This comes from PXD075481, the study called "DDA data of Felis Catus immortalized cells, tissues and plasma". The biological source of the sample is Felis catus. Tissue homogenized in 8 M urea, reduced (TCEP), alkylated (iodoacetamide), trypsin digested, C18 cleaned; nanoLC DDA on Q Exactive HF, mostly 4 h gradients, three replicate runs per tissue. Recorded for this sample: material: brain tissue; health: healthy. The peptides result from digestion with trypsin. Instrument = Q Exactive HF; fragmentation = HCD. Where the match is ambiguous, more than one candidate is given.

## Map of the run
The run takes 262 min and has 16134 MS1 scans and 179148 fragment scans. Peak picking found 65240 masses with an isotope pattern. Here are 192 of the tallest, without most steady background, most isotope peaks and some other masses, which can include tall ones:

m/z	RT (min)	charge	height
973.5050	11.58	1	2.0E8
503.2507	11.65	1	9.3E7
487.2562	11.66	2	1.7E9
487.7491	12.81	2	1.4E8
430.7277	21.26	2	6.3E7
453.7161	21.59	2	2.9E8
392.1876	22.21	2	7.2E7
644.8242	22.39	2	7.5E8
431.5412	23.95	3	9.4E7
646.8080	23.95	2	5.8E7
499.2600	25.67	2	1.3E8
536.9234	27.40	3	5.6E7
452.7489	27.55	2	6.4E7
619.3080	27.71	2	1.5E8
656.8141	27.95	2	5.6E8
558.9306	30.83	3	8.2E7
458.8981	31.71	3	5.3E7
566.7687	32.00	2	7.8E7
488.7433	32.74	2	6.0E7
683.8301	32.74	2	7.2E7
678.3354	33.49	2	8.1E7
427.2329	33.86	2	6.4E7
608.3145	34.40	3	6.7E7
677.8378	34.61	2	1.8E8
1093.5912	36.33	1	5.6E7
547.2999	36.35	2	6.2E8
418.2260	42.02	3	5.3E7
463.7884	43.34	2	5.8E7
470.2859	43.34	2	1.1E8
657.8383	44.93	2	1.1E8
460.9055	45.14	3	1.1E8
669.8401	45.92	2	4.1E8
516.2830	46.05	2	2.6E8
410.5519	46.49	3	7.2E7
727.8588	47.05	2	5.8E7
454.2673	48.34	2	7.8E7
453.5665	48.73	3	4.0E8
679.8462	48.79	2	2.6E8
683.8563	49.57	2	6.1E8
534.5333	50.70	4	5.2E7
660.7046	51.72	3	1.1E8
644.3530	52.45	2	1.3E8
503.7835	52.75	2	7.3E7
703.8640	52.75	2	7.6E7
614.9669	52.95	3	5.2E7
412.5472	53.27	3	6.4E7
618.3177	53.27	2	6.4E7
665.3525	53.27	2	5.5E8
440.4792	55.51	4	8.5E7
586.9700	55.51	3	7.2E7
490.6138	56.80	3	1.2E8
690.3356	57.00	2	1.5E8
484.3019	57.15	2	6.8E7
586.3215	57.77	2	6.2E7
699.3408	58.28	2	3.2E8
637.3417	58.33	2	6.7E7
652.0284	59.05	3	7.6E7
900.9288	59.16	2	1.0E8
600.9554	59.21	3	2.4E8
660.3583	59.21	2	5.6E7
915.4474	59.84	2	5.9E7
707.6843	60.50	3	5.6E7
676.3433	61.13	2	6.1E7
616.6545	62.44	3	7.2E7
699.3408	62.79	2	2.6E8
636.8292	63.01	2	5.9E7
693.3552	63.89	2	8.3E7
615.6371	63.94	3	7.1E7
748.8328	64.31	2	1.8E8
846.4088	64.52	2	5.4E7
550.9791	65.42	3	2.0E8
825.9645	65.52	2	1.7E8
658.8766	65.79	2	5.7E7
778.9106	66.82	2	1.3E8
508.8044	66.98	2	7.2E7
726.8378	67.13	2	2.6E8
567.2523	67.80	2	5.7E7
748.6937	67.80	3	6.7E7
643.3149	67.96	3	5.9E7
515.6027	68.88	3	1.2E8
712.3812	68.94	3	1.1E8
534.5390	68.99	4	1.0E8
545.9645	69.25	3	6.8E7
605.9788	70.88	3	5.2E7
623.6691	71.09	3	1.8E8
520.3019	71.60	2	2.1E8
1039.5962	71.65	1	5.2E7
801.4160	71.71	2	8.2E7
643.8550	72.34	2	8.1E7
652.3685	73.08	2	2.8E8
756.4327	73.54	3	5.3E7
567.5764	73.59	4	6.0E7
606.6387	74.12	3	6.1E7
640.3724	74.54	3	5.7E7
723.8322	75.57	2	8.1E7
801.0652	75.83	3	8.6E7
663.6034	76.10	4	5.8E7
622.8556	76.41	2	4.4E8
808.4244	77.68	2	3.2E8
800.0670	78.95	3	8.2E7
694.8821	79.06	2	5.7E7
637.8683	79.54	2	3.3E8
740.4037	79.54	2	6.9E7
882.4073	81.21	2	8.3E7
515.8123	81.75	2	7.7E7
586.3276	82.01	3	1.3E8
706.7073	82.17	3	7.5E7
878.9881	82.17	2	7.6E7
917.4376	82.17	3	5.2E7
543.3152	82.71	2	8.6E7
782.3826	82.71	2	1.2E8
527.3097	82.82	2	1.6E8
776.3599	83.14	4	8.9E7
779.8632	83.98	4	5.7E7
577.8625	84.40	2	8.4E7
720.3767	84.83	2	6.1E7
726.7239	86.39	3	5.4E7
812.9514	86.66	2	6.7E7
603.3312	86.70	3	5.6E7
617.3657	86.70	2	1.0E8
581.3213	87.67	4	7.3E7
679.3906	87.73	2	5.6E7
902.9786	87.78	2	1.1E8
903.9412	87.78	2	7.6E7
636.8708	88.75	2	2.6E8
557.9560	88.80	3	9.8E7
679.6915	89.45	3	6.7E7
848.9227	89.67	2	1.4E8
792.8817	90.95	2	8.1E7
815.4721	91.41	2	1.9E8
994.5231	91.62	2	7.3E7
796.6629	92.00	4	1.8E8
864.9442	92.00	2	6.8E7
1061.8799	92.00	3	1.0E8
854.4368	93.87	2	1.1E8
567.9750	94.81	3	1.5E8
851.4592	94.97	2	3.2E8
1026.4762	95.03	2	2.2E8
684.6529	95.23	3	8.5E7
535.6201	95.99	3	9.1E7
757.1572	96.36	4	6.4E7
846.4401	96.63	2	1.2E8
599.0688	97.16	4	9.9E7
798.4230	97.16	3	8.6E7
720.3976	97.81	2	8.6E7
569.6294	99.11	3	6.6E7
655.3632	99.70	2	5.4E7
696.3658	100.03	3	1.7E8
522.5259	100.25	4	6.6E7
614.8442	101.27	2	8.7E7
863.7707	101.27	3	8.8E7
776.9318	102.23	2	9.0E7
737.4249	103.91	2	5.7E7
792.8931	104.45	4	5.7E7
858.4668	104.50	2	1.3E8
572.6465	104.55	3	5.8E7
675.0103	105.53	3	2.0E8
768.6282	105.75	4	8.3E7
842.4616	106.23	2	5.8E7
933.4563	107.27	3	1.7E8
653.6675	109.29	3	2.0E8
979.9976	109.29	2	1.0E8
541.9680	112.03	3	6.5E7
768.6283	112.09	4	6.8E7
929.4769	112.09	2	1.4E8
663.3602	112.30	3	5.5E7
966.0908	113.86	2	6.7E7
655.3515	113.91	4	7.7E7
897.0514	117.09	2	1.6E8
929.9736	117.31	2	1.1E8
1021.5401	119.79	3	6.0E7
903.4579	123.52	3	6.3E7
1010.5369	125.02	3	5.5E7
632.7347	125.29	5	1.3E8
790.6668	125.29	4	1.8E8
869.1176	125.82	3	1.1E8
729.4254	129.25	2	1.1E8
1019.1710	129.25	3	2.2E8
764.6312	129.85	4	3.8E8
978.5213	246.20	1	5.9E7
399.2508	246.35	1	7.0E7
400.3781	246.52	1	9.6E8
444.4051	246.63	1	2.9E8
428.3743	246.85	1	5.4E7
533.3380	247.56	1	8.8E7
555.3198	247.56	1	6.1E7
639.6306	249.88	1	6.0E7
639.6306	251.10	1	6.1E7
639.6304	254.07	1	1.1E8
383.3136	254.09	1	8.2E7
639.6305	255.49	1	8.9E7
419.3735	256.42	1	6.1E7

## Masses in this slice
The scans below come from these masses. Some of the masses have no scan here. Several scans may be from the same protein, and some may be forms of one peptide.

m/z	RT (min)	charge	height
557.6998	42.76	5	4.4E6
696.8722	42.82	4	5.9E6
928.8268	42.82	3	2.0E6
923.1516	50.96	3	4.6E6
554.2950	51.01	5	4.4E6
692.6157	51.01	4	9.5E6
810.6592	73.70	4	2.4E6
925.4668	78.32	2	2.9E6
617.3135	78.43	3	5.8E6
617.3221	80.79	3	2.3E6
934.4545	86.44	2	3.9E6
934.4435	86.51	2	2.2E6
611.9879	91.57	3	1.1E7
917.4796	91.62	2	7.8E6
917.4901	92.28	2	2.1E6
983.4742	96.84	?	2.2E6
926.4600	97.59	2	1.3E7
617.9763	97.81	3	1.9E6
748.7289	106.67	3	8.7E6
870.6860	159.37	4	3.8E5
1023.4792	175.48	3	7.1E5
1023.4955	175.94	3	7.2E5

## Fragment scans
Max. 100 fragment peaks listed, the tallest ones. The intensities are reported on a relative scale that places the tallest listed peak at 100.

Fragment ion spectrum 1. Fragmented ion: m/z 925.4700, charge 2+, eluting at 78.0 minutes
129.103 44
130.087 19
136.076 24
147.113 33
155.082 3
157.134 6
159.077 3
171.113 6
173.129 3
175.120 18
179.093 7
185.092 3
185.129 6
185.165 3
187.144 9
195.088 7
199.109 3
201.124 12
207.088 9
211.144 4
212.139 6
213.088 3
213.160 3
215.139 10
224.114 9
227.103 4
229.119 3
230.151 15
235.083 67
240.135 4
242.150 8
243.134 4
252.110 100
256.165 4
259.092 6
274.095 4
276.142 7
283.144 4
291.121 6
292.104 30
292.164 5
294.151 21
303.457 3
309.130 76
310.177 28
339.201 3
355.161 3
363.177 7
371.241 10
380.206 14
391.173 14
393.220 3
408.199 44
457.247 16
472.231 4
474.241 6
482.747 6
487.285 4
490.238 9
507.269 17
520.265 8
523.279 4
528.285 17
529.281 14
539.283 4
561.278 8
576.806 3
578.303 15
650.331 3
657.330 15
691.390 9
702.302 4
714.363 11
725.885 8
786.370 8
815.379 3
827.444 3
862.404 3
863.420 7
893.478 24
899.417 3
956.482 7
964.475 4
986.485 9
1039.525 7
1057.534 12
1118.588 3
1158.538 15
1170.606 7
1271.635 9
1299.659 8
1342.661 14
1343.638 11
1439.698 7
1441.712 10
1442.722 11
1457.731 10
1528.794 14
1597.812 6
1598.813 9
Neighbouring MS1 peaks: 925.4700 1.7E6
Best match: TIRPMDIETIEASVM(+15.99)K (prob. 98%)
Marked peaks: 129.103 -> y1-H2O+, 130.087 -> y1-NH3+, 147.113 -> y1+, 187.144 -> a2+, 215.139 -> b2+, 230.151 -> y2-CH4SO+, 294.151 -> y2+, 371.241 -> b3+, 393.220 -> y3+, 487.285 -> y5-CH4SO+, 520.265 -> b9-H2O++, 529.281 -> b9++, 576.806 -> b10-H2O++, 650.331 -> b11++, 714.363 -> b6+, 827.444 -> b7+, 893.478 -> precursor-CH4SO++, 956.482 -> b8+, 1039.525 -> b9-H2O+, 1057.534 -> b9+, 1118.588 -> y10-H2O+, 1170.606 -> b10+, 1299.659 -> b11+, 1439.698 -> b13-H2O+, 1457.731 -> b13+
Another precursor seems to contribute: NHGVVALGDTVEEAFYK/2 at m/z 924.96, with 252.110 -> b2+, 309.130 -> b3+, 310.177 -> y2+, 408.199 -> b4+, 457.247 -> y3+, 507.269 -> b5+, 528.285 -> y4+, 578.303 -> b6+, 691.390 -> b7+, 786.370 -> y6+, 986.485 -> y8+, 1158.538 -> y10+, 1342.661 -> y12+, 1441.712 -> y13+, 1597.812 -> y15+

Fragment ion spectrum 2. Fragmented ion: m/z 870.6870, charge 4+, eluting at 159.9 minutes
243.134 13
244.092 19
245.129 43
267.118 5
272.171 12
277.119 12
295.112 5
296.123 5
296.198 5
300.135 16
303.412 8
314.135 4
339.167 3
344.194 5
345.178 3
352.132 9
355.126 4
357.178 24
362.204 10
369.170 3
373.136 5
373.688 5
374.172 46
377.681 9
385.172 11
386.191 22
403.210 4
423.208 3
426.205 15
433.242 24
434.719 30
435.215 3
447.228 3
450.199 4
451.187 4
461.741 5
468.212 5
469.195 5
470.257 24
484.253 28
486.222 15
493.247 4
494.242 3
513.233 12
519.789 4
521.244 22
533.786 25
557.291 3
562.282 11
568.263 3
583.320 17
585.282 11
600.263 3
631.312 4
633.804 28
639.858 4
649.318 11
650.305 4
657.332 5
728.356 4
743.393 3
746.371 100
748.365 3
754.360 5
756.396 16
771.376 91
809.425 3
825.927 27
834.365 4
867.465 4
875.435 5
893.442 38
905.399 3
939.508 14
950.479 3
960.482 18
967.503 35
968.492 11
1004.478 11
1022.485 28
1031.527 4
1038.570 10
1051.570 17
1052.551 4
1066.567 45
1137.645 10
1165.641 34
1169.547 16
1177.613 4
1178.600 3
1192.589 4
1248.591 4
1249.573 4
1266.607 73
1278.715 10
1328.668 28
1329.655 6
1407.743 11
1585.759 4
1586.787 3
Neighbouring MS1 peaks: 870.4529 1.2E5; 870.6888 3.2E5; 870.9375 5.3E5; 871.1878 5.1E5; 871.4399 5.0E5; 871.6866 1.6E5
Best match: SAIRDNNPVVVLENELMYGVPFEFPSEAQSK (prob. 99%)
Marked peaks: 243.134 -> int. LE, 244.092 -> int. EN, 245.129 -> int. PF, 267.118 -> int. MY-CO, 277.119 -> int. FE, 295.112 -> int. MY, 296.123 -> int. PSE-H2O, 296.198 -> int. PVV, 314.135 -> int. PSE, 339.167 -> int. LEN-H2O, 344.194 -> y3-H2O+, 345.178 -> y3-NH3+, 352.132 -> int. MYG, 355.126 -> int. ENE-H2O, 357.178 -> int. LEN, 362.204 -> y3+, 373.136 -> int. ENE, 373.688 -> y7++, 374.172 -> int. PFE, 377.681 -> b7-NH3++, 385.172 -> int. PSEA, 386.191 -> b7++, 426.205 -> b8-NH3++, 433.242 -> y4+, 434.719 -> b8++, 447.228 -> y8++, 484.253 -> b9++, 486.222 -> int. LENE, 513.233 -> int. PSEAQ, 521.244 -> int. PFEF, 533.786 -> b10++, 562.282 -> y5+, 583.320 -> b11++, 585.282 -> y10++, 600.263 -> int. PSEAQS, 631.312 -> y6-H2O+, 633.804 -> y11++, 639.858 -> b12++, 649.318 -> y6+, 657.332 -> b6+, 728.356 -> y7-H2O+, 746.371 -> y7+, 754.360 -> b7-NH3+, 771.376 -> b7+, 825.927 -> b15++, 875.435 -> y8-H2O+, 893.442 -> y8+, 939.508 -> a9+, 950.479 -> b9-NH3+, 967.503 -> b9+, 1004.478 -> y9-H2O+, 1022.485 -> y9+, 1038.570 -> a10+, 1066.567 -> b10+, 1137.645 -> a11+, 1165.641 -> b11+, 1169.547 -> y10+, 1248.591 -> y11-H2O+, 1249.573 -> y11-NH3+, 1266.607 -> y11+, 1278.715 -> b12+, 1407.743 -> b13+, 1585.759 -> y14+

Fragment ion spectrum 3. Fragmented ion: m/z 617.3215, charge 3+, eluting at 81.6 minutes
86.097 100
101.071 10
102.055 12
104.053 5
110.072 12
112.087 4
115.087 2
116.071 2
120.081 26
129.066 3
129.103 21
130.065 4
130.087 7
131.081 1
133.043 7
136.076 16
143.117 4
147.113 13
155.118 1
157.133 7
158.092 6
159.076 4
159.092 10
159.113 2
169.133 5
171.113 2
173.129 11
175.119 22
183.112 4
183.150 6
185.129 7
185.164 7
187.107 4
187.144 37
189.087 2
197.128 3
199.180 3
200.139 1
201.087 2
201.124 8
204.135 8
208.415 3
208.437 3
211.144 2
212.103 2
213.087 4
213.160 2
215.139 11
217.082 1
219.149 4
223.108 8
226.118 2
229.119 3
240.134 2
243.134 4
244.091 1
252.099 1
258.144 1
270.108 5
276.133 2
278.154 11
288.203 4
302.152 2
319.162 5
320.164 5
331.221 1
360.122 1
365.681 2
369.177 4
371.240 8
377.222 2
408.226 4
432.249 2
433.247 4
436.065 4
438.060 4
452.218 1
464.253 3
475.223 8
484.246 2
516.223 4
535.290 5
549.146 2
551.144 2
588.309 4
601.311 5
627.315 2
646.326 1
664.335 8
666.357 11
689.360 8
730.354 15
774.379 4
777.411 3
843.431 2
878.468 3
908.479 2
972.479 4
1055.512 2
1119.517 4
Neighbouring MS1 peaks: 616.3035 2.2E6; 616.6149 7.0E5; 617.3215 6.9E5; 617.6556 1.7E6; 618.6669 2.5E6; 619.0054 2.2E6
The same neutral mass as scan 1, at another charge, but 4 min later. A modification may sit on another residue here, which would move the fragments between the two sites. Shared peaks include that scan's b2+, b3+ and y1+.
Best match: TIRPM(+15.99)DIETIEASVMK (prob. 99%)
Marked peaks: 86.097 -> Imm-L/I, 102.055 -> Imm-E, 104.053 -> Imm-M, 112.087 -> Imm-R-NH3, 129.103 -> y1-H2O+, 130.087 -> y1-NH3+, 147.113 -> y1+, 187.144 -> a2+, 197.128 -> b2-H2O+, 215.139 -> b2+, 240.134 -> int. ASV-H2O, 258.144 -> int. ASV, 278.154 -> y2+, 360.122 -> int. PM(+15.99)D, 365.681 -> b6++, 371.240 -> b3+, 377.222 -> y3+, 464.253 -> y4+, 516.223 -> int. RPM(+15.99)D, 535.290 -> y5+, 646.326 -> y6-H2O+, 664.335 -> y6+, 666.357 -> b6-CH4SO+, 730.354 -> b6+, 777.411 -> y7+, 843.431 -> b7+, 878.468 -> y8+, 908.479 -> b8-CH4SO+, 972.479 -> b8+, 1055.512 -> b9-H2O+

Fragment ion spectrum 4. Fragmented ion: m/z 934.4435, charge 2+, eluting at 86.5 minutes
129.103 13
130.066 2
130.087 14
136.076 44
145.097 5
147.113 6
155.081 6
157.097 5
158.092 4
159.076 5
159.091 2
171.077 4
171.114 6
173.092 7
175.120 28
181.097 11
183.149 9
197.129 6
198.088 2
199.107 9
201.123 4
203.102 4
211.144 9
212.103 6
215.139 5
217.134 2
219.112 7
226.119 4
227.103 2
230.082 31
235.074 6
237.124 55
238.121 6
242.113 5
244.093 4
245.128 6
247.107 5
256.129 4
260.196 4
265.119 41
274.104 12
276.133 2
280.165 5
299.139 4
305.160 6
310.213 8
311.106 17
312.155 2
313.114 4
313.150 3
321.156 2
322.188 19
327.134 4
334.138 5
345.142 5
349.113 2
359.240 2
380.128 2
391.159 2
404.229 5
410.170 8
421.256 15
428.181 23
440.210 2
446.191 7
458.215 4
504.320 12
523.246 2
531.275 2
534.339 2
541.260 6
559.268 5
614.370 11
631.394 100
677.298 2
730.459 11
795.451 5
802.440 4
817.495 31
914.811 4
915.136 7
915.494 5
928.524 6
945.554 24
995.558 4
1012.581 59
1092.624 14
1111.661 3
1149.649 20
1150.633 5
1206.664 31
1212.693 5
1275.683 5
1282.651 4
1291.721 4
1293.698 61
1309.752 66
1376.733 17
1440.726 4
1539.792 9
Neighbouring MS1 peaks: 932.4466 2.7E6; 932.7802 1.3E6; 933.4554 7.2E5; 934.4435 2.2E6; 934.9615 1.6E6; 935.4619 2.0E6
Best match: TYYM(+15.99)SGGFQSVPIVFR (prob. 99%)
Marked peaks: 136.076 -> Imm-Y, 158.092 -> y1-NH3+, 175.120 -> y1+, 183.149 -> int. PI-CO, 197.129 -> int. VP, 211.144 -> int. PI, 235.074 -> int. M(+15.99)S, 237.124 -> a2+, 247.107 -> b2-H2O+, 265.119 -> b2+, 276.133 -> int. FQ, 299.139 -> int. YY-CO, 305.160 -> y2-NH3+, 310.213 -> int. VPI, 311.106 -> int. YM(+15.99), 322.188 -> y2+, 327.134 -> int. YY, 404.229 -> y3-NH3+, 410.170 -> b3-H2O+, 421.256 -> y3+, 428.181 -> b3+, 534.339 -> y4+, 614.370 -> y5-NH3+, 631.394 -> y5+, 730.459 -> y6+, 817.495 -> y7+, 928.524 -> y8-NH3+, 945.554 -> y8+, 1092.624 -> y9+, 1149.649 -> y10+, 1206.664 -> y11+, 1275.683 -> y12-H2O+, 1293.698 -> y12+, 1376.733 -> y13-CH4SO+, 1440.726 -> y13+, 1539.792 -> y14-CH4SO+
Another precursor seems to contribute: TASADLPTVPLGSAVEAIR/2 at m/z 934.51, with 173.092 -> b2+, 359.240 -> y3+, 446.191 -> b5+, 802.440 -> y8+, 1012.581 -> y10+, 1212.693 -> y12+, 1309.752 -> y13+

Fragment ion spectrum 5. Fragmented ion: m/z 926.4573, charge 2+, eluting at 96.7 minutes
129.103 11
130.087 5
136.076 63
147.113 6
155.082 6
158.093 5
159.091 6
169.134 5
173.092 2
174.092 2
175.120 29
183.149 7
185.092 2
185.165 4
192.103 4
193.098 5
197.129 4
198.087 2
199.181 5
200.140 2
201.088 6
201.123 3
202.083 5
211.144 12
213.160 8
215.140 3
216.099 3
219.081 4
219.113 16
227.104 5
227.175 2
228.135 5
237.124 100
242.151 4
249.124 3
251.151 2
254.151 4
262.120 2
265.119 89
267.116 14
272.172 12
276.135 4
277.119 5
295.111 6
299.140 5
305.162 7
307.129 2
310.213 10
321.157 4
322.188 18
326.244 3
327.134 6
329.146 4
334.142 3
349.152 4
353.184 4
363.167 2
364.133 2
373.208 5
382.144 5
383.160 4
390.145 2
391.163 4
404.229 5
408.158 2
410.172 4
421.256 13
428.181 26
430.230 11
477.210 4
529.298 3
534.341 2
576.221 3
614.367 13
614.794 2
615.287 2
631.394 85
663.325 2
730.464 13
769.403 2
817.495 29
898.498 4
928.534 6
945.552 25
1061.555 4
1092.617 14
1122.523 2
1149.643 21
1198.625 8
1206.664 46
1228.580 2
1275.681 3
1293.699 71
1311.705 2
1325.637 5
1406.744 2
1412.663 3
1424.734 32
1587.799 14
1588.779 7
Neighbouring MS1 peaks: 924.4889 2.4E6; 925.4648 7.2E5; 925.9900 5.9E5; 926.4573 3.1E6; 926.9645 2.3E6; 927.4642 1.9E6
Against scan 4, this peptide measures about 15.97 Da lighter. Recurring here: scan 4's y5+, y6+, y7+, y8+, y9+, y10+, y11+ and y12+. Shifted by that mass: scan 4's y13+ to 1424.734.
Best match: TYYMSGGFQSVPIVFR (prob. 99%)
Marked peaks: 136.076 -> Imm-Y, 158.093 -> y1-NH3+, 169.134 -> int. VP-CO, 175.120 -> y1+, 183.149 -> int. PI-CO, 185.165 -> int. IV-CO, 197.129 -> int. VP, 198.087 -> int. QS-H2O, 202.083 -> int. SGG, 211.144 -> int. PI, 213.160 -> int. IV, 216.099 -> int. QS, 219.081 -> int. MS, 237.124 -> a2+, 262.120 -> int. GGF, 265.119 -> b2+, 267.116 -> int. YM-CO, 276.135 -> int. FQ, 295.111 -> int. YM, 299.140 -> int. YY-CO, 305.162 -> y2-NH3+, 310.213 -> int. VPI, 322.188 -> y2+, 327.134 -> int. YY, 349.152 -> int. SGGF, 363.167 -> int. FQS, 364.133 -> int. YMS-H2O, 382.144 -> int. YMS, 404.229 -> y3-NH3+, 410.172 -> b3-H2O+, 421.256 -> y3+, 428.181 -> b3+, 534.341 -> y4+, 614.367 -> y5-NH3+, 631.394 -> y5+, 730.464 -> y6+, 817.495 -> y7+, 928.534 -> y8-NH3+, 945.552 -> y8+, 1092.617 -> y9+, 1149.643 -> y10+, 1206.664 -> y11+, 1275.681 -> y12-H2O+, 1293.699 -> y12+, 1424.734 -> y13+, 1587.799 -> y14+

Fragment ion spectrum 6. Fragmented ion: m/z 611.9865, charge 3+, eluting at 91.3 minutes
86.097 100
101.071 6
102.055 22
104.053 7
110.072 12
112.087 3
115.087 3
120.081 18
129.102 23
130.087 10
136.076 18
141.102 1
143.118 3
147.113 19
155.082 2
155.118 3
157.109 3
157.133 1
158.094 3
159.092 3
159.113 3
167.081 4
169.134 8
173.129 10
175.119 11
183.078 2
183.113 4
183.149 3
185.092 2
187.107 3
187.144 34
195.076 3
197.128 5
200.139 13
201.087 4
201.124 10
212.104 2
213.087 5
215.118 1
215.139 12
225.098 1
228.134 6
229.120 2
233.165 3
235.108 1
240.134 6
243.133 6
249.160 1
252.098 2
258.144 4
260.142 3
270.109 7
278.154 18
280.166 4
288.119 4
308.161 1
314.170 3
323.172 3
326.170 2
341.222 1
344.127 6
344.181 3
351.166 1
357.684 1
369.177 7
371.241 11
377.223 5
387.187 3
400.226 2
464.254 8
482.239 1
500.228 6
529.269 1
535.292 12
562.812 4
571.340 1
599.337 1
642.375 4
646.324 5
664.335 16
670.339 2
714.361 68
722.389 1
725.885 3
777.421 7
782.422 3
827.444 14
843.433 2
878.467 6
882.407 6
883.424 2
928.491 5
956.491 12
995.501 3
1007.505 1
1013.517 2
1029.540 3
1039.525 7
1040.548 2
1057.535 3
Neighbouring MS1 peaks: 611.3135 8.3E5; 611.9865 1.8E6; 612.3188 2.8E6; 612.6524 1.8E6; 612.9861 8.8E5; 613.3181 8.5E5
Relative to scan 1, the neutral mass is about 15.99 Da lighter. Recurring here: that scan's b2+, b3+, b6+, b7+, b8+, b9+, b9++ and y1+. Shifted by that mass: that scan's y3+ to 377.223.
Best match: TIRPMDIETIEASVMK (prob. 99%)
Marked peaks: 86.097 -> Imm-L/I, 102.055 -> Imm-E, 104.053 -> Imm-M, 112.087 -> Imm-R-NH3, 129.102 -> y1-H2O+, 130.087 -> y1-NH3+, 147.113 -> y1+, 159.113 -> int. SV-CO, 183.078 -> int. EA-H2O, 187.107 -> int. SV, 187.144 -> a2+, 197.128 -> b2-H2O+, 201.087 -> int. EA, 201.124 -> int. DI-CO, 215.139 -> b2+, 229.120 -> int. DI, 240.134 -> int. ASV-H2O, 243.133 -> int. IE, 258.144 -> int. ASV, 260.142 -> y2-H2O+, 270.109 -> int. EAS-H2O, 278.154 -> y2+, 288.119 -> int. EAS, 314.170 -> int. IEA, 326.170 -> int. IET-H2O, 344.127 -> int. PMD, 344.181 -> int. IET, 357.684 -> b6++, 371.241 -> b3+, 377.223 -> y3+, 387.187 -> int. EASV, 464.254 -> y4+, 500.228 -> int. RPMD, 529.269 -> b9++, 535.292 -> y5+, 571.340 -> a5+, 599.337 -> b5+, 646.324 -> y6-H2O+, 664.335 -> y6+, 714.361 -> b6+, 777.421 -> y7+, 827.444 -> b7+, 878.467 -> y8+, 928.491 -> a8+, 956.491 -> b8+, 1007.505 -> y9+, 1029.540 -> a9+, 1039.525 -> b9-H2O+, 1057.535 -> b9+

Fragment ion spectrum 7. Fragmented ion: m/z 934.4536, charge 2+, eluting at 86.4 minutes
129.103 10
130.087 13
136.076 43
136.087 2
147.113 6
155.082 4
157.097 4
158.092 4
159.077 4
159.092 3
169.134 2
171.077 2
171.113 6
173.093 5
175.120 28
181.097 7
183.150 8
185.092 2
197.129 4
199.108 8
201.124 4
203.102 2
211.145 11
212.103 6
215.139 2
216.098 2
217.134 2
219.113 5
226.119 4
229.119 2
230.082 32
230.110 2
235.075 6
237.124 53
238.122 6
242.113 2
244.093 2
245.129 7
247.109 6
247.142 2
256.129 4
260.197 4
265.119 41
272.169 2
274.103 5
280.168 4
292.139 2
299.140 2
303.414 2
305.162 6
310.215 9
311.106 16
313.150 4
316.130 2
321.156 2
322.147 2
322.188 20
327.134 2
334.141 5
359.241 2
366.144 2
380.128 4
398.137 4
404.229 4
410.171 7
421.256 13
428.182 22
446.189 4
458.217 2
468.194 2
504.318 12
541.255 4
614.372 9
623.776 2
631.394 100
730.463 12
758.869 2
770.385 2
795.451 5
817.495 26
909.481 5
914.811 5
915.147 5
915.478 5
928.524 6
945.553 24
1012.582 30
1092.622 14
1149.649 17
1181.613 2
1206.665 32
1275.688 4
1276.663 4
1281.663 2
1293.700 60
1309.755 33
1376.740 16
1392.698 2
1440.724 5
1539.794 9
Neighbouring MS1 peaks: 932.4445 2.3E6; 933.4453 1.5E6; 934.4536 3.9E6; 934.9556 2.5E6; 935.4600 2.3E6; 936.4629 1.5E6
Same precursor as scan 4 and at about the same time. The peaks in common include scan 4's y6+, y7+, y8+, y9+, y10+, y11+, y12+ and y13+.
Best match: TYYM(+15.99)SGGFQSVPIVFR (prob. 99%)
Marked peaks: 136.076 -> Imm-Y, 158.092 -> y1-NH3+, 169.134 -> int. VP-CO, 175.120 -> y1+, 183.150 -> int. PI-CO, 197.129 -> int. VP, 211.145 -> int. PI, 216.098 -> int. QS, 235.075 -> int. M(+15.99)S, 237.124 -> a2+, 247.109 -> b2-H2O+, 265.119 -> b2+, 299.140 -> int. YY-CO, 305.162 -> y2-NH3+, 310.215 -> int. VPI, 311.106 -> int. YM(+15.99), 322.188 -> y2+, 327.134 -> int. YY, 380.128 -> int. YM(+15.99)S-H2O, 398.137 -> int. YM(+15.99)S, 404.229 -> y3-NH3+, 410.171 -> b3-H2O+, 421.256 -> y3+, 428.182 -> b3+, 614.372 -> y5-NH3+, 631.394 -> y5+, 730.463 -> y6+, 817.495 -> y7+, 928.524 -> y8-NH3+, 945.553 -> y8+, 1092.622 -> y9+, 1149.649 -> y10+, 1206.665 -> y11+, 1275.688 -> y12-H2O+, 1276.663 -> y12-NH3+, 1293.700 -> y12+, 1376.740 -> y13-CH4SO+, 1440.724 -> y13+, 1539.794 -> y14-CH4SO+
Another precursor seems to contribute: TASADLPTVPLGSAVEAIR/2 at m/z 934.51, with 173.093 -> b2+, 359.241 -> y3+, 446.189 -> b5+, 1012.582 -> y10+, 1281.663 -> b14+, 1309.755 -> y13+

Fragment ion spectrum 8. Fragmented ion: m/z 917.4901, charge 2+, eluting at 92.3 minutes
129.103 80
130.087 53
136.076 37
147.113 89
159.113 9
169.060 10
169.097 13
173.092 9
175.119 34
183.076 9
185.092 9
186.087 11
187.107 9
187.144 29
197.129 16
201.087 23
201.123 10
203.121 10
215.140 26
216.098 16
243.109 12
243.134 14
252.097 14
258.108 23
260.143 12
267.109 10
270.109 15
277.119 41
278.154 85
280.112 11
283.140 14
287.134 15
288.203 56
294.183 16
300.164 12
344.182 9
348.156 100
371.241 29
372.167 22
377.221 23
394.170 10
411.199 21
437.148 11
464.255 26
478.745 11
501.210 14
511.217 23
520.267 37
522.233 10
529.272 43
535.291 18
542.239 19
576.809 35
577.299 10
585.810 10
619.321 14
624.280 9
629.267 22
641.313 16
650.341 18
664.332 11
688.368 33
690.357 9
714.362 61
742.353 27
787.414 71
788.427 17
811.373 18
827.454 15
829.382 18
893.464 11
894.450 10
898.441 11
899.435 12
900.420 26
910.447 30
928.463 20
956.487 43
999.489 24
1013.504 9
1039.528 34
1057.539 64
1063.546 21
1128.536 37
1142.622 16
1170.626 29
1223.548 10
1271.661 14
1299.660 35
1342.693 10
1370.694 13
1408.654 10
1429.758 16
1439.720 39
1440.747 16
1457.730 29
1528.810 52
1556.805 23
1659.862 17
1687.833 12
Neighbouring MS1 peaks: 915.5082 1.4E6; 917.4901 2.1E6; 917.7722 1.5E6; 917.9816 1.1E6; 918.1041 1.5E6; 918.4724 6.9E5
Same neutral mass as scan 6, in a different charge state. Shared peaks include that scan's b9+, b9++, y1+, y2+, y3+, y4+, y5+ and y6+.
Best match: TIRPMDIETIEASVMK (prob. 99%)
Marked peaks: 129.103 -> y1-H2O+, 130.087 -> y1-NH3+, 147.113 -> y1+, 159.113 -> int. SV-CO, 169.097 -> int. SV-H2O, 173.092 -> int. EA-CO, 183.076 -> int. EA-H2O, 187.107 -> int. SV, 187.144 -> a2+, 197.129 -> b2-H2O+, 201.087 -> int. EA, 215.140 -> b2+, 243.134 -> int. IE, 260.143 -> y2-H2O+, 278.154 -> y2+, 344.182 -> int. IET, 371.241 -> b3+, 377.221 -> y3+, 464.255 -> y4+, 478.745 -> b8++, 520.267 -> b9-H2O++, 529.272 -> b9++, 535.291 -> y5+, 576.809 -> b10-H2O++, 577.299 -> b10-NH3++, 585.810 -> b10++, 650.341 -> b11++, 664.332 -> y6+, 714.362 -> b6+, 827.454 -> b7+, 956.487 -> b8+, 1039.528 -> b9-H2O+, 1057.539 -> b9+, 1142.622 -> a10+, 1170.626 -> b10+, 1271.661 -> a11+, 1299.660 -> b11+, 1370.694 -> b12+, 1439.720 -> b13-H2O+, 1457.730 -> b13+, 1528.810 -> a14+, 1556.805 -> b14+, 1687.833 -> b15+

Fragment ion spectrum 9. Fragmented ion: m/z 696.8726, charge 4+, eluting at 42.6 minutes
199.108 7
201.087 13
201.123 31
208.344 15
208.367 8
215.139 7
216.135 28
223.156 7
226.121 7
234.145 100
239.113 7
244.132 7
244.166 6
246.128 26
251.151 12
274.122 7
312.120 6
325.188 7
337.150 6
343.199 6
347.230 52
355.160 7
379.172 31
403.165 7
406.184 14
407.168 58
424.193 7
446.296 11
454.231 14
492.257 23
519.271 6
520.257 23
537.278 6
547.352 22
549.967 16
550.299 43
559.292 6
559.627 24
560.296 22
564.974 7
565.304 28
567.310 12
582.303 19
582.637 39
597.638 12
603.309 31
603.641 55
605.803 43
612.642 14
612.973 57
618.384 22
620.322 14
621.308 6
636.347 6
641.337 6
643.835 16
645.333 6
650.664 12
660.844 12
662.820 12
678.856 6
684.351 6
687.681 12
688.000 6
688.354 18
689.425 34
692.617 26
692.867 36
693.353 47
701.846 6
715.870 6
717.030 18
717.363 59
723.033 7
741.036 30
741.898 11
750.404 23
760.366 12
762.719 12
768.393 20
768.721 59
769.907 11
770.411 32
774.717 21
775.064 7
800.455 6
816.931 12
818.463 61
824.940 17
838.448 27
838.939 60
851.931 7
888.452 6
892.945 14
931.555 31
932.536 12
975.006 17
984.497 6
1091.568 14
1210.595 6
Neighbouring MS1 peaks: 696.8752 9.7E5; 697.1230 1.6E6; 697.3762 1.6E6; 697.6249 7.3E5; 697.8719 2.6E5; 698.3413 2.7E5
Best match: QGTHITVVSHSRPVGHC(+57.02)LEAATVLSK (prob. 99%)
Marked peaks: 201.087 -> int. EA, 201.123 -> int. TV, 215.139 -> y4-NH3++, 216.135 -> y2-H2O+, 223.156 -> int. HI-CO, 226.121 -> int. AAT-H2O, 234.145 -> y2+, 239.113 -> int. TH, 244.132 -> int. AAT, 246.128 -> int. C(+57.02)L-CO, 251.151 -> int. HI, 274.122 -> int. C(+57.02)L, 343.199 -> int. AATV, 347.230 -> y3+, 403.165 -> int. C(+57.02)LE, 406.184 -> b4-H2O+, 407.168 -> b4-NH3+, 424.193 -> b4+, 446.296 -> y4+, 519.271 -> b5-H2O+, 520.257 -> b5-NH3+, 537.278 -> b5+, 547.352 -> y5+, 565.304 -> b16+++, 618.384 -> y6+, 620.322 -> b6-H2O+, 621.308 -> b6-NH3+, 643.835 -> b12-NH3++, 684.351 -> y13-NH3++, 689.425 -> y7+, 692.617 -> precursor-NH3++++, 692.867 -> y13++, 723.033 -> b20+++, 741.898 -> b14-NH3++, 750.404 -> b14++, 769.907 -> b15-H2O++, 770.411 -> b15-NH3++, 800.455 -> y8-H2O+, 818.463 -> y8+, 838.448 -> b16-H2O++, 838.939 -> b16-NH3++, 931.555 -> y9+, 975.006 -> y18++, 1091.568 -> y10+

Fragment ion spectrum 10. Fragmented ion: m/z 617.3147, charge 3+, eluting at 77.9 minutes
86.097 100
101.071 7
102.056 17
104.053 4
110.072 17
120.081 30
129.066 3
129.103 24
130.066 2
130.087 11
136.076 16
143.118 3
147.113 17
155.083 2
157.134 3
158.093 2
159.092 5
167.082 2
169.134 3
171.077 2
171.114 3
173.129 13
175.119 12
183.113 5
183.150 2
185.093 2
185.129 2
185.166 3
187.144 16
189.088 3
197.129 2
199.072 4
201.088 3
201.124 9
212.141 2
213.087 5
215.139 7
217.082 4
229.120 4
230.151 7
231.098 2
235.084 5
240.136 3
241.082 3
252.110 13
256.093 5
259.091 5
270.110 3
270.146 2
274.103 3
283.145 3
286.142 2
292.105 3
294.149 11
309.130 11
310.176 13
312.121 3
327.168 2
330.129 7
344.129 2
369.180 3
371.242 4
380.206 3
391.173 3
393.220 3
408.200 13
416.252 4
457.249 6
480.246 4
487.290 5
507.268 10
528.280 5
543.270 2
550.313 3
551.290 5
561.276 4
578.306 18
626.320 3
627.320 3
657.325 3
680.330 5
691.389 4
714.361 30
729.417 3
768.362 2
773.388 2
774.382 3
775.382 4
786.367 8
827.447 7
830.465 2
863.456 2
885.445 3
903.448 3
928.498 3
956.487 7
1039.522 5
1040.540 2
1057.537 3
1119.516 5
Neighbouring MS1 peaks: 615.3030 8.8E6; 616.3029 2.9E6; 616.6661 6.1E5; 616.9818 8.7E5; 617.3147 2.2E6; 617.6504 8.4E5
The same neutral mass as scan 1, in a different charge state and at about the same time. Recurring here: that scan's b3+, b6+, b7+, b8+, b9+, y1+, y2+ and y3+.
Best match: TIRPMDIETIEASVM(+15.99)K (prob. 99%)
Marked peaks: 86.097 -> Imm-L/I, 102.056 -> Imm-E, 104.053 -> Imm-M, 129.103 -> y1-H2O+, 130.087 -> y1-NH3+, 147.113 -> y1+, 187.144 -> a2+, 197.129 -> b2-H2O+, 215.139 -> b2+, 230.151 -> y2-CH4SO+, 294.149 -> y2+, 344.129 -> int. PMD, 371.242 -> b3+, 393.220 -> y3+, 416.252 -> y4-CH4SO+, 480.246 -> y4+, 487.290 -> y5-CH4SO+, 551.290 -> y5+, 626.320 -> y11++, 680.330 -> y6+, 714.361 -> b6+, 729.417 -> y7-CH4SO+, 827.447 -> b7+, 830.465 -> y8-CH4SO+, 928.498 -> a8+, 956.487 -> b8+, 1039.522 -> b9-H2O+, 1057.537 -> b9+
Another precursor seems to contribute: NHGVVALGDTVEEAFYK/3 at m/z 616.98, with 252.110 -> b2+, 309.130 -> b3+, 310.176 -> y2+, 408.200 -> b4+, 457.249 -> y3+, 507.268 -> b5+, 528.280 -> y4+, 578.306 -> b6+, 657.325 -> y5+, 691.389 -> b7+, 786.367 -> y6+

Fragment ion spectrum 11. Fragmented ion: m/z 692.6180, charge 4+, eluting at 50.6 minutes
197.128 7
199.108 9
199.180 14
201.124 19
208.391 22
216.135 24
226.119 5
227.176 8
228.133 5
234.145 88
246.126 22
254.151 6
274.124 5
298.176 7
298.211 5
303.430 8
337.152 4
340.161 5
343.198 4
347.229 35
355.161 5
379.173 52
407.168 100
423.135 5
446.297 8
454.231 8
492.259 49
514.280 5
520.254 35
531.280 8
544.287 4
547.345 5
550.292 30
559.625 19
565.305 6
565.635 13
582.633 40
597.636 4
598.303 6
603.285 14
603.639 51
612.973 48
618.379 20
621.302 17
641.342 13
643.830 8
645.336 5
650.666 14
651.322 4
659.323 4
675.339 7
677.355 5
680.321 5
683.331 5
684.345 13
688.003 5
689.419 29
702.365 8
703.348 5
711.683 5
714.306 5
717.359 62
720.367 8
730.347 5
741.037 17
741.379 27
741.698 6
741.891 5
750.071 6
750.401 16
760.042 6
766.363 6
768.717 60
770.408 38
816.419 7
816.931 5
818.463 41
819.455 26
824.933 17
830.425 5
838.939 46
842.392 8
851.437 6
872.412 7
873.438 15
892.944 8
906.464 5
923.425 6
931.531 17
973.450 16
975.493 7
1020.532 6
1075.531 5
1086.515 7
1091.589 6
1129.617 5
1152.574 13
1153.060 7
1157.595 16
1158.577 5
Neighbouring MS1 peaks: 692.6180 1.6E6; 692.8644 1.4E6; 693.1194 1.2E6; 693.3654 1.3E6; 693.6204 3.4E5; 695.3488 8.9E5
Relative to scan 9, the neutral mass is about 17.02 Da lighter. Recurring here: that scan's y2+, y3+, y4+, y5+, y6+, y7+, y8+ and y10+. Shifted by that mass, divided by the ion's charge: that scan's b4+ to 407.168, b5+ to 520.254, b14++ to 741.891, b16+++ to 559.625, b20+++ to 717.359.
Best match: (-17.03)-QGTHITVVSHSRPVGHC(+57.02)LEAATVLSK (prob. 99%)
Marked peaks: 197.128 -> int. PV, 201.124 -> int. TV, 216.135 -> y2-H2O+, 234.145 -> y2+, 246.126 -> int. C(+57.02)L-CO, 254.151 -> int. PVG, 274.124 -> int. C(+57.02)L, 343.198 -> int. AATV, 347.229 -> y3+, 379.173 -> a4+, 407.168 -> b4+, 446.297 -> y4+, 492.259 -> a5+, 520.254 -> b5+, 547.345 -> y5+, 559.625 -> b16+++, 603.285 -> b6-H2O+, 612.973 -> b17+++, 618.379 -> y6+, 621.302 -> b6+, 643.830 -> b12++, 650.666 -> b18+++, 684.345 -> y13-NH3++, 689.419 -> y7+, 702.365 -> b7-H2O+, 703.348 -> b7-NH3+, 717.359 -> b20+++, 720.367 -> b7+, 741.037 -> b21+++, 741.891 -> b14++, 750.071 -> y21+++, 750.401 -> y21+++ 13C, 770.408 -> b15++, 818.463 -> y8+, 819.455 -> y15++, 830.425 -> b16-NH3++, 838.939 -> b16++, 906.464 -> b9+, 975.493 -> b18++, 1075.531 -> b20++, 1091.589 -> y10+, 1152.574 -> b22-H2O++, 1153.060 -> b22-NH3++

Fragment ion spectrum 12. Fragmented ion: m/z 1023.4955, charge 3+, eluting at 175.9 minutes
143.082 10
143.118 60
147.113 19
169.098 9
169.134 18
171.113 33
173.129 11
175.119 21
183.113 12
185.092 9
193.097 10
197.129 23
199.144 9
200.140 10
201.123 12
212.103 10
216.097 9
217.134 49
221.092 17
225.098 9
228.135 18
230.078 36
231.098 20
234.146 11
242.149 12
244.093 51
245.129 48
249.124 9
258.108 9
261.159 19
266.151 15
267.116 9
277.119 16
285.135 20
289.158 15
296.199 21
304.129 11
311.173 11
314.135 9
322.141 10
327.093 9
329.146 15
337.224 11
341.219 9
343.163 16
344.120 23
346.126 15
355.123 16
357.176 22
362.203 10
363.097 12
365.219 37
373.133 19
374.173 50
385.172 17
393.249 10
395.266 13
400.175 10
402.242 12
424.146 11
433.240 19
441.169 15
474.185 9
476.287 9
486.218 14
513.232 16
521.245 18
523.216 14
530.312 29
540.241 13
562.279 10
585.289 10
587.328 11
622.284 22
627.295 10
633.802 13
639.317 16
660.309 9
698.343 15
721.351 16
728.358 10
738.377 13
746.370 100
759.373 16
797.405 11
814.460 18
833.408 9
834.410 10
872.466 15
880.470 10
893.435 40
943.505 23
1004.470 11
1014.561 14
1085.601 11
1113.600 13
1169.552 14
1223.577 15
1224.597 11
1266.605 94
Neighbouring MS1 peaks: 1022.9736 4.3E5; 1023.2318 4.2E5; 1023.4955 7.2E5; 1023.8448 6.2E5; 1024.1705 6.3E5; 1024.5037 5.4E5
Relative to scan 2, this peptide measures about 411.25 Da lighter. Shared peaks include scan 2's y3+, y4+, y5+, y7+, y8+, y10+, y11+ and y11++.
Best match: DNNPVVVLENELM(+15.99)YGVPFEFPSEAQSK (prob. 99%)
Marked peaks: 147.113 -> y1+, 230.078 -> b2+, 234.146 -> y2+, 296.199 -> int. PVV, 311.173 -> int. NPV, 314.135 -> int. PSE, 327.093 -> b3-NH3+, 329.146 -> int. EAQ, 344.120 -> b3+, 355.123 -> int. ENE-H2O, 357.176 -> int. LEN, 362.203 -> y3+, 373.133 -> int. ENE, 374.173 -> int. PFE, 385.172 -> int. PSEA, 395.266 -> int. PVVV, 424.146 -> b4-NH3+, 433.240 -> y4+, 441.169 -> b4+, 486.218 -> int. LENE, 513.232 -> int. PSEAQ, 523.216 -> b5-NH3+, 540.241 -> b5+, 562.279 -> y5+, 622.284 -> b6-NH3+, 633.802 -> y11++, 639.317 -> b6+, 721.351 -> b7-NH3+, 728.358 -> y7-H2O+, 738.377 -> b7+, 746.370 -> y7+, 893.435 -> y8+, 1004.470 -> y9-H2O+, 1169.552 -> y10+, 1223.577 -> b11+, 1266.605 -> y11+

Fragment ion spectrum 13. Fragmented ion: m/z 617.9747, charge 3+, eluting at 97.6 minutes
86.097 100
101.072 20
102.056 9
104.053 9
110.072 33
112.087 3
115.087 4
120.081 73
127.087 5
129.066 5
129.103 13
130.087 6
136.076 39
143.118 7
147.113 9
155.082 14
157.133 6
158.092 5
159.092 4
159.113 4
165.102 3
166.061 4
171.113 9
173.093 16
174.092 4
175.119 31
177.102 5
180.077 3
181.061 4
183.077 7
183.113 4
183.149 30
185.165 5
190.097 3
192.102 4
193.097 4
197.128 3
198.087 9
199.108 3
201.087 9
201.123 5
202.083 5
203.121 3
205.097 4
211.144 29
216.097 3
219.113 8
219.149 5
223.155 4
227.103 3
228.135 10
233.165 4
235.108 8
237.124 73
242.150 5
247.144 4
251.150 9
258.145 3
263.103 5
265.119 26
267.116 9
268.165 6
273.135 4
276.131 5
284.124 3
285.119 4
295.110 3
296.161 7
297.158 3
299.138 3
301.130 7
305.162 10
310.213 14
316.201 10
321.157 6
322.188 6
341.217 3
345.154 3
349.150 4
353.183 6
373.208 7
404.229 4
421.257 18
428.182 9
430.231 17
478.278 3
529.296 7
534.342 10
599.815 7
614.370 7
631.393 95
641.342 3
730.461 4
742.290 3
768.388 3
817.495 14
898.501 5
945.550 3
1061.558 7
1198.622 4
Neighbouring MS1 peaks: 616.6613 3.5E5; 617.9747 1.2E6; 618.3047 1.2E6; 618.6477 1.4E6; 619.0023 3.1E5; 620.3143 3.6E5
The same neutral mass as scan 5, at another charge. Shared peaks include scan 5's y1+, y2+, y3+, y4+, y5+, y6+, y7+ and y8+.
Best match: TYYMSGGFQSVPIVFR (prob. 99%)
Marked peaks: 86.097 -> Imm-L/I, 101.072 -> Imm-Q, 104.053 -> Imm-M, 112.087 -> Imm-R-NH3, 120.081 -> Imm-F, 136.076 -> Imm-Y, 158.092 -> y1-NH3+, 175.119 -> y1+, 177.102 -> int. GF-CO, 183.149 -> int. PI-CO, 197.128 -> int. VP, 198.087 -> int. QS-H2O, 202.083 -> int. SGG, 205.097 -> int. GF, 211.144 -> int. PI, 216.097 -> int. QS, 219.149 -> int. VF-CO, 237.124 -> a2+, 247.144 -> int. VF, 265.119 -> b2+, 267.116 -> int. YM-CO, 295.110 -> int. YM, 305.162 -> y2-NH3+, 310.213 -> int. VPI, 316.201 -> y5++, 322.188 -> y2+, 349.150 -> int. SGGF, 404.229 -> y3-NH3+, 421.257 -> y3+, 428.182 -> b3+, 534.342 -> y4+, 614.370 -> y5-NH3+, 631.393 -> y5+, 730.461 -> y6+, 742.290 -> b7-H2O+, 817.495 -> y7+, 945.550 -> y8+

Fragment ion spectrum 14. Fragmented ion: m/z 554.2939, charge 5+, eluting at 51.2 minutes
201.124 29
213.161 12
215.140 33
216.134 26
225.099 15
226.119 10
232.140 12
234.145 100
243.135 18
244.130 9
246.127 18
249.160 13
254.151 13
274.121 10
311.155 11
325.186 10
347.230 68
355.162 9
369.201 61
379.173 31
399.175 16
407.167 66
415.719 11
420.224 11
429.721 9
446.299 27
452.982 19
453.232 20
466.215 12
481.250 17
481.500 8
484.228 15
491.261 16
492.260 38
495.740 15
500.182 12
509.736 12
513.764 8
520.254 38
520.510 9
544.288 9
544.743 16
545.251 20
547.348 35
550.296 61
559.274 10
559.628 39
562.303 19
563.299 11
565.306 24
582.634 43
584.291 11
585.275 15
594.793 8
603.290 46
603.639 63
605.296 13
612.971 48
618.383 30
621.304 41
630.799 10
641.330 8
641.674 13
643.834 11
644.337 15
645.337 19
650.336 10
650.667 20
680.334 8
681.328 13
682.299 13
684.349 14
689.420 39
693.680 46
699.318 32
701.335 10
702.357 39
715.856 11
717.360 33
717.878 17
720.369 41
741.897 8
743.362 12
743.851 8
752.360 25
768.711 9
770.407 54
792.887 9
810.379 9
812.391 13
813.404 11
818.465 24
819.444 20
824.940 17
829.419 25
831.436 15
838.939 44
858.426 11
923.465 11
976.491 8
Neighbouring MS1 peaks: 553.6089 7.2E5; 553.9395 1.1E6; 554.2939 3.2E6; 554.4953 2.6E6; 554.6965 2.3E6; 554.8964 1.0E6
The same neutral mass as scan 11, at another charge. Recurring here: scan 11's b20+++, y2+, y3+, y4+, y5+, y6+, y7+ and y8+.
Best match: (-17.03)-QGTHITVVSHSRPVGHC(+57.02)LEAATVLSK (prob. 99%)
Marked peaks: 201.124 -> int. TV, 213.161 -> int. VL, 215.140 -> y4-NH3++, 216.134 -> y2-H2O+, 225.099 -> int. SH, 226.119 -> int. AAT-H2O, 234.145 -> y2+, 243.135 -> int. LE, 244.130 -> int. AAT, 246.127 -> int. C(+57.02)L-CO, 254.151 -> int. PVG, 274.121 -> int. C(+57.02)L, 311.155 -> b6++, 347.230 -> y3+, 379.173 -> a4+, 407.167 -> b4+, 446.299 -> y4+, 492.260 -> a5+, 520.254 -> b5+, 547.348 -> y5+, 559.628 -> b16+++, 603.290 -> b6-H2O+, 612.971 -> b17+++, 618.383 -> y6+, 621.304 -> b6+, 643.834 -> b12++, 644.337 -> b12++ 13C, 650.336 -> y18+++, 650.667 -> b18+++, 684.349 -> y13-NH3++, 689.420 -> y7+, 693.680 -> b19+++, 702.357 -> b7-H2O+, 717.360 -> b20+++, 720.369 -> b7+, 741.897 -> b14++, 770.407 -> b15++, 818.465 -> y8+, 819.444 -> b8+, 838.939 -> b16++

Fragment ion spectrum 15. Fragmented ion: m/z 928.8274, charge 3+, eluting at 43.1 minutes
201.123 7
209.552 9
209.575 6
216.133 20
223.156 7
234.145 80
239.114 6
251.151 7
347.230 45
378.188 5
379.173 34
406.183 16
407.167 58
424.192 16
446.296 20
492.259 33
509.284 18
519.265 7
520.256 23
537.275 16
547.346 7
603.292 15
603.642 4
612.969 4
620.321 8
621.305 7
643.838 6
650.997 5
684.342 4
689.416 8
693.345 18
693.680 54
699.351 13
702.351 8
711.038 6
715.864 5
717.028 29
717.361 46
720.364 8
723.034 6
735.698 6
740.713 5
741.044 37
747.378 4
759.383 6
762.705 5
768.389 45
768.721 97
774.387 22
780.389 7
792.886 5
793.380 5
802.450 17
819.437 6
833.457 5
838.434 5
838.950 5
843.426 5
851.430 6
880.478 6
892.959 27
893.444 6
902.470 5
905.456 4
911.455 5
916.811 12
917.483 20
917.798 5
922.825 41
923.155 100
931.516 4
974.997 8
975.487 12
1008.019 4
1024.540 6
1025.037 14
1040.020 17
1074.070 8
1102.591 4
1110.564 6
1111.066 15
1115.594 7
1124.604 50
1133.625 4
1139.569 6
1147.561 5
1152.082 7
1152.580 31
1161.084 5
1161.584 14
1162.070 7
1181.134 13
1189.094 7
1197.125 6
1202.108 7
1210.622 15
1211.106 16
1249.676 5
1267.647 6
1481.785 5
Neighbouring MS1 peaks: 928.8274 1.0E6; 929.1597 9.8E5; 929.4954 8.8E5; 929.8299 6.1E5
Same neutral mass as scan 9, in a different charge state. Shared peaks include scan 9's b4+, b5+, y2+, y3+, y4+, y5+, y7+ and y18++.
Best match: QGTHITVVSHSRPVGHC(+57.02)LEAATVLSK (prob. 99%)
Marked peaks: 201.123 -> int. TV, 216.133 -> y2-H2O+, 223.156 -> int. HI-CO, 234.145 -> y2+, 239.114 -> int. TH, 251.151 -> int. HI, 347.230 -> y3+, 406.183 -> b4-H2O+, 407.167 -> b4-NH3+, 424.192 -> b4+, 446.296 -> y4+, 509.284 -> a5+, 519.265 -> b5-H2O+, 520.256 -> b5-NH3+, 537.275 -> b5+, 547.346 -> y5+, 620.321 -> b6-H2O+, 621.305 -> b6-NH3+, 643.838 -> b12-NH3++, 684.342 -> y13-NH3++, 689.416 -> y7+, 720.364 -> b7-NH3+, 819.437 -> y15++, 838.434 -> b16-H2O++, 838.950 -> b16-NH3++, 922.825 -> precursor-H2O+++, 923.155 -> precursor-NH3+++, 974.997 -> y18++, 975.487 -> b18-NH3++, 1024.540 -> y19++, 1025.037 -> y19++ 13C, 1040.020 -> b19-NH3++, 1074.070 -> y20++, 1110.564 -> b21-H2O++, 1111.066 -> b21-NH3++, 1115.594 -> y21-H2O++, 1124.604 -> y21++, 1161.084 -> b22-H2O++, 1161.584 -> b22-NH3++, 1181.134 -> y22++, 1210.622 -> y11-H2O+, 1211.106 -> b23-NH3++, 1249.676 -> y23++, 1267.647 -> y12-H2O+, 1481.785 -> y14+

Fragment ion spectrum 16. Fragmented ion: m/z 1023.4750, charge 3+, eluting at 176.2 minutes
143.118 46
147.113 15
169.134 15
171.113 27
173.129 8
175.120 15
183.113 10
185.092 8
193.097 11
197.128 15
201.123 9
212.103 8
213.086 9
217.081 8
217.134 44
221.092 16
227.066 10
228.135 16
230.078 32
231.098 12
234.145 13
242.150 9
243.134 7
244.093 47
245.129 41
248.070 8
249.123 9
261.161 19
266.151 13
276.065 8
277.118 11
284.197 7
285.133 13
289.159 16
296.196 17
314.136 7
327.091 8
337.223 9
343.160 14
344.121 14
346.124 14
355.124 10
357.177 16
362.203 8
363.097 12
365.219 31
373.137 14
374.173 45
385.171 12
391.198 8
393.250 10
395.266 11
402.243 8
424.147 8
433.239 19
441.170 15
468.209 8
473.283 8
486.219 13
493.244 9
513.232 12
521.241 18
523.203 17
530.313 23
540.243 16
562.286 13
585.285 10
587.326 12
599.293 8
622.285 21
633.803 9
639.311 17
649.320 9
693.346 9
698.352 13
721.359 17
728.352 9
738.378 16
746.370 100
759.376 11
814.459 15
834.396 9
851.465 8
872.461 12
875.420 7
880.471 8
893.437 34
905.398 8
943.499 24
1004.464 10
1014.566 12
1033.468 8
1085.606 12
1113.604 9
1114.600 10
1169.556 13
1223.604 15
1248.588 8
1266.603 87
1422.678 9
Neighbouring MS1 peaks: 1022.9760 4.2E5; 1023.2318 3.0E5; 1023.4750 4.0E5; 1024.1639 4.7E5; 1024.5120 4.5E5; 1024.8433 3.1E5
Same precursor as scan 12 and at about the same time. Shared peaks include scan 12's y3+, y4+, y5+, y7+, y8+, y10+, y11+ and y11++.
Best match: DNNPVVVLENELM(+15.99)YGVPFEFPSEAQSK (prob. 99%)
Marked peaks: 147.113 -> y1+, 230.078 -> b2+, 234.145 -> y2+, 296.196 -> int. PVV, 314.136 -> int. PSE, 327.091 -> b3-NH3+, 344.121 -> b3+, 355.124 -> int. ENE-H2O, 357.177 -> int. LEN, 362.203 -> y3+, 373.137 -> int. ENE, 374.173 -> int. PFE, 385.171 -> int. PSEA, 395.266 -> int. PVVV, 424.147 -> b4-NH3+, 433.239 -> y4+, 441.170 -> b4+, 486.219 -> int. LENE, 513.232 -> int. PSEAQ, 521.241 -> int. PFEF, 540.243 -> b5+, 562.286 -> y5+, 585.285 -> y10++, 622.285 -> b6-NH3+, 633.803 -> y11++, 639.311 -> b6+, 649.320 -> y6+, 721.359 -> b7-NH3+, 728.352 -> y7-H2O+, 738.378 -> b7+, 746.370 -> y7+, 851.465 -> b8+, 875.420 -> y8-H2O+, 893.437 -> y8+, 1004.464 -> y9-H2O+, 1169.556 -> y10+, 1223.604 -> b11+, 1248.588 -> y11-H2O+, 1266.603 -> y11+, 1422.678 -> y13+

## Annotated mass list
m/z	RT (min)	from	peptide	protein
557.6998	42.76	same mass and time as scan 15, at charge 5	QGTHITVVSHSRPVGHC(+57.02)LEAATVLSK	PDHB
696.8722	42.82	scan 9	QGTHITVVSHSRPVGHC(+57.02)LEAATVLSK	PDHB
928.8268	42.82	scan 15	QGTHITVVSHSRPVGHC(+57.02)LEAATVLSK	PDHB
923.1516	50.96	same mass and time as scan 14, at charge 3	(-17.03)-QGTHITVVSHSRPVGHC(+57.02)LEAATVLSK	PDHB
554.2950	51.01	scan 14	(-17.03)-QGTHITVVSHSRPVGHC(+57.02)LEAATVLSK	PDHB
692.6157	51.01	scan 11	(-17.03)-QGTHITVVSHSRPVGHC(+57.02)LEAATVLSK	PDHB
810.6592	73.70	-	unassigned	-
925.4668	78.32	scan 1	TIRPMDIETIEASVM(+15.99)K	PDHB
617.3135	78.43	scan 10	TIRPMDIETIEASVM(+15.99)K	PDHB
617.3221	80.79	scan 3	TIRPM(+15.99)DIETIEASVMK	PDHB
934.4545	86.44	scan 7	TYYM(+15.99)SGGFQSVPIVFR	PDHB
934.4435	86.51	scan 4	TYYM(+15.99)SGGFQSVPIVFR	PDHB
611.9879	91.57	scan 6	TIRPMDIETIEASVMK	PDHB
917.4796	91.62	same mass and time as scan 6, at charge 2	TIRPMDIETIEASVMK	PDHB
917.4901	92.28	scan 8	TIRPMDIETIEASVMK	PDHB
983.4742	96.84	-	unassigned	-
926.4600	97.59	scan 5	TYYMSGGFQSVPIVFR	PDHB
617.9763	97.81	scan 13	TYYMSGGFQSVPIVFR	PDHB
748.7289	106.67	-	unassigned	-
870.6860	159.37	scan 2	SAIRDNNPVVVLENELMYGVPFEFPSEAQSK	PDHB
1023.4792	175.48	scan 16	DNNPVVVLENELM(+15.99)YGVPFEFPSEAQSK	PDHB
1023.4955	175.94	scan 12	DNNPVVVLENELM(+15.99)YGVPFEFPSEAQSK	PDHB

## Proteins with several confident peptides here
- Scans 1, 2, 3, 4, 5, 6, 7, 8, 9, 10, 11, 12, 13, 14, 15 and 16: 5 peptides of Pyruvate dehydrogenase E1 component subunit beta (PDHB, A0ABI7YSZ8). These scans cover residues 130-145, 189-219, 233-258 and 270-285 of its 359 residues.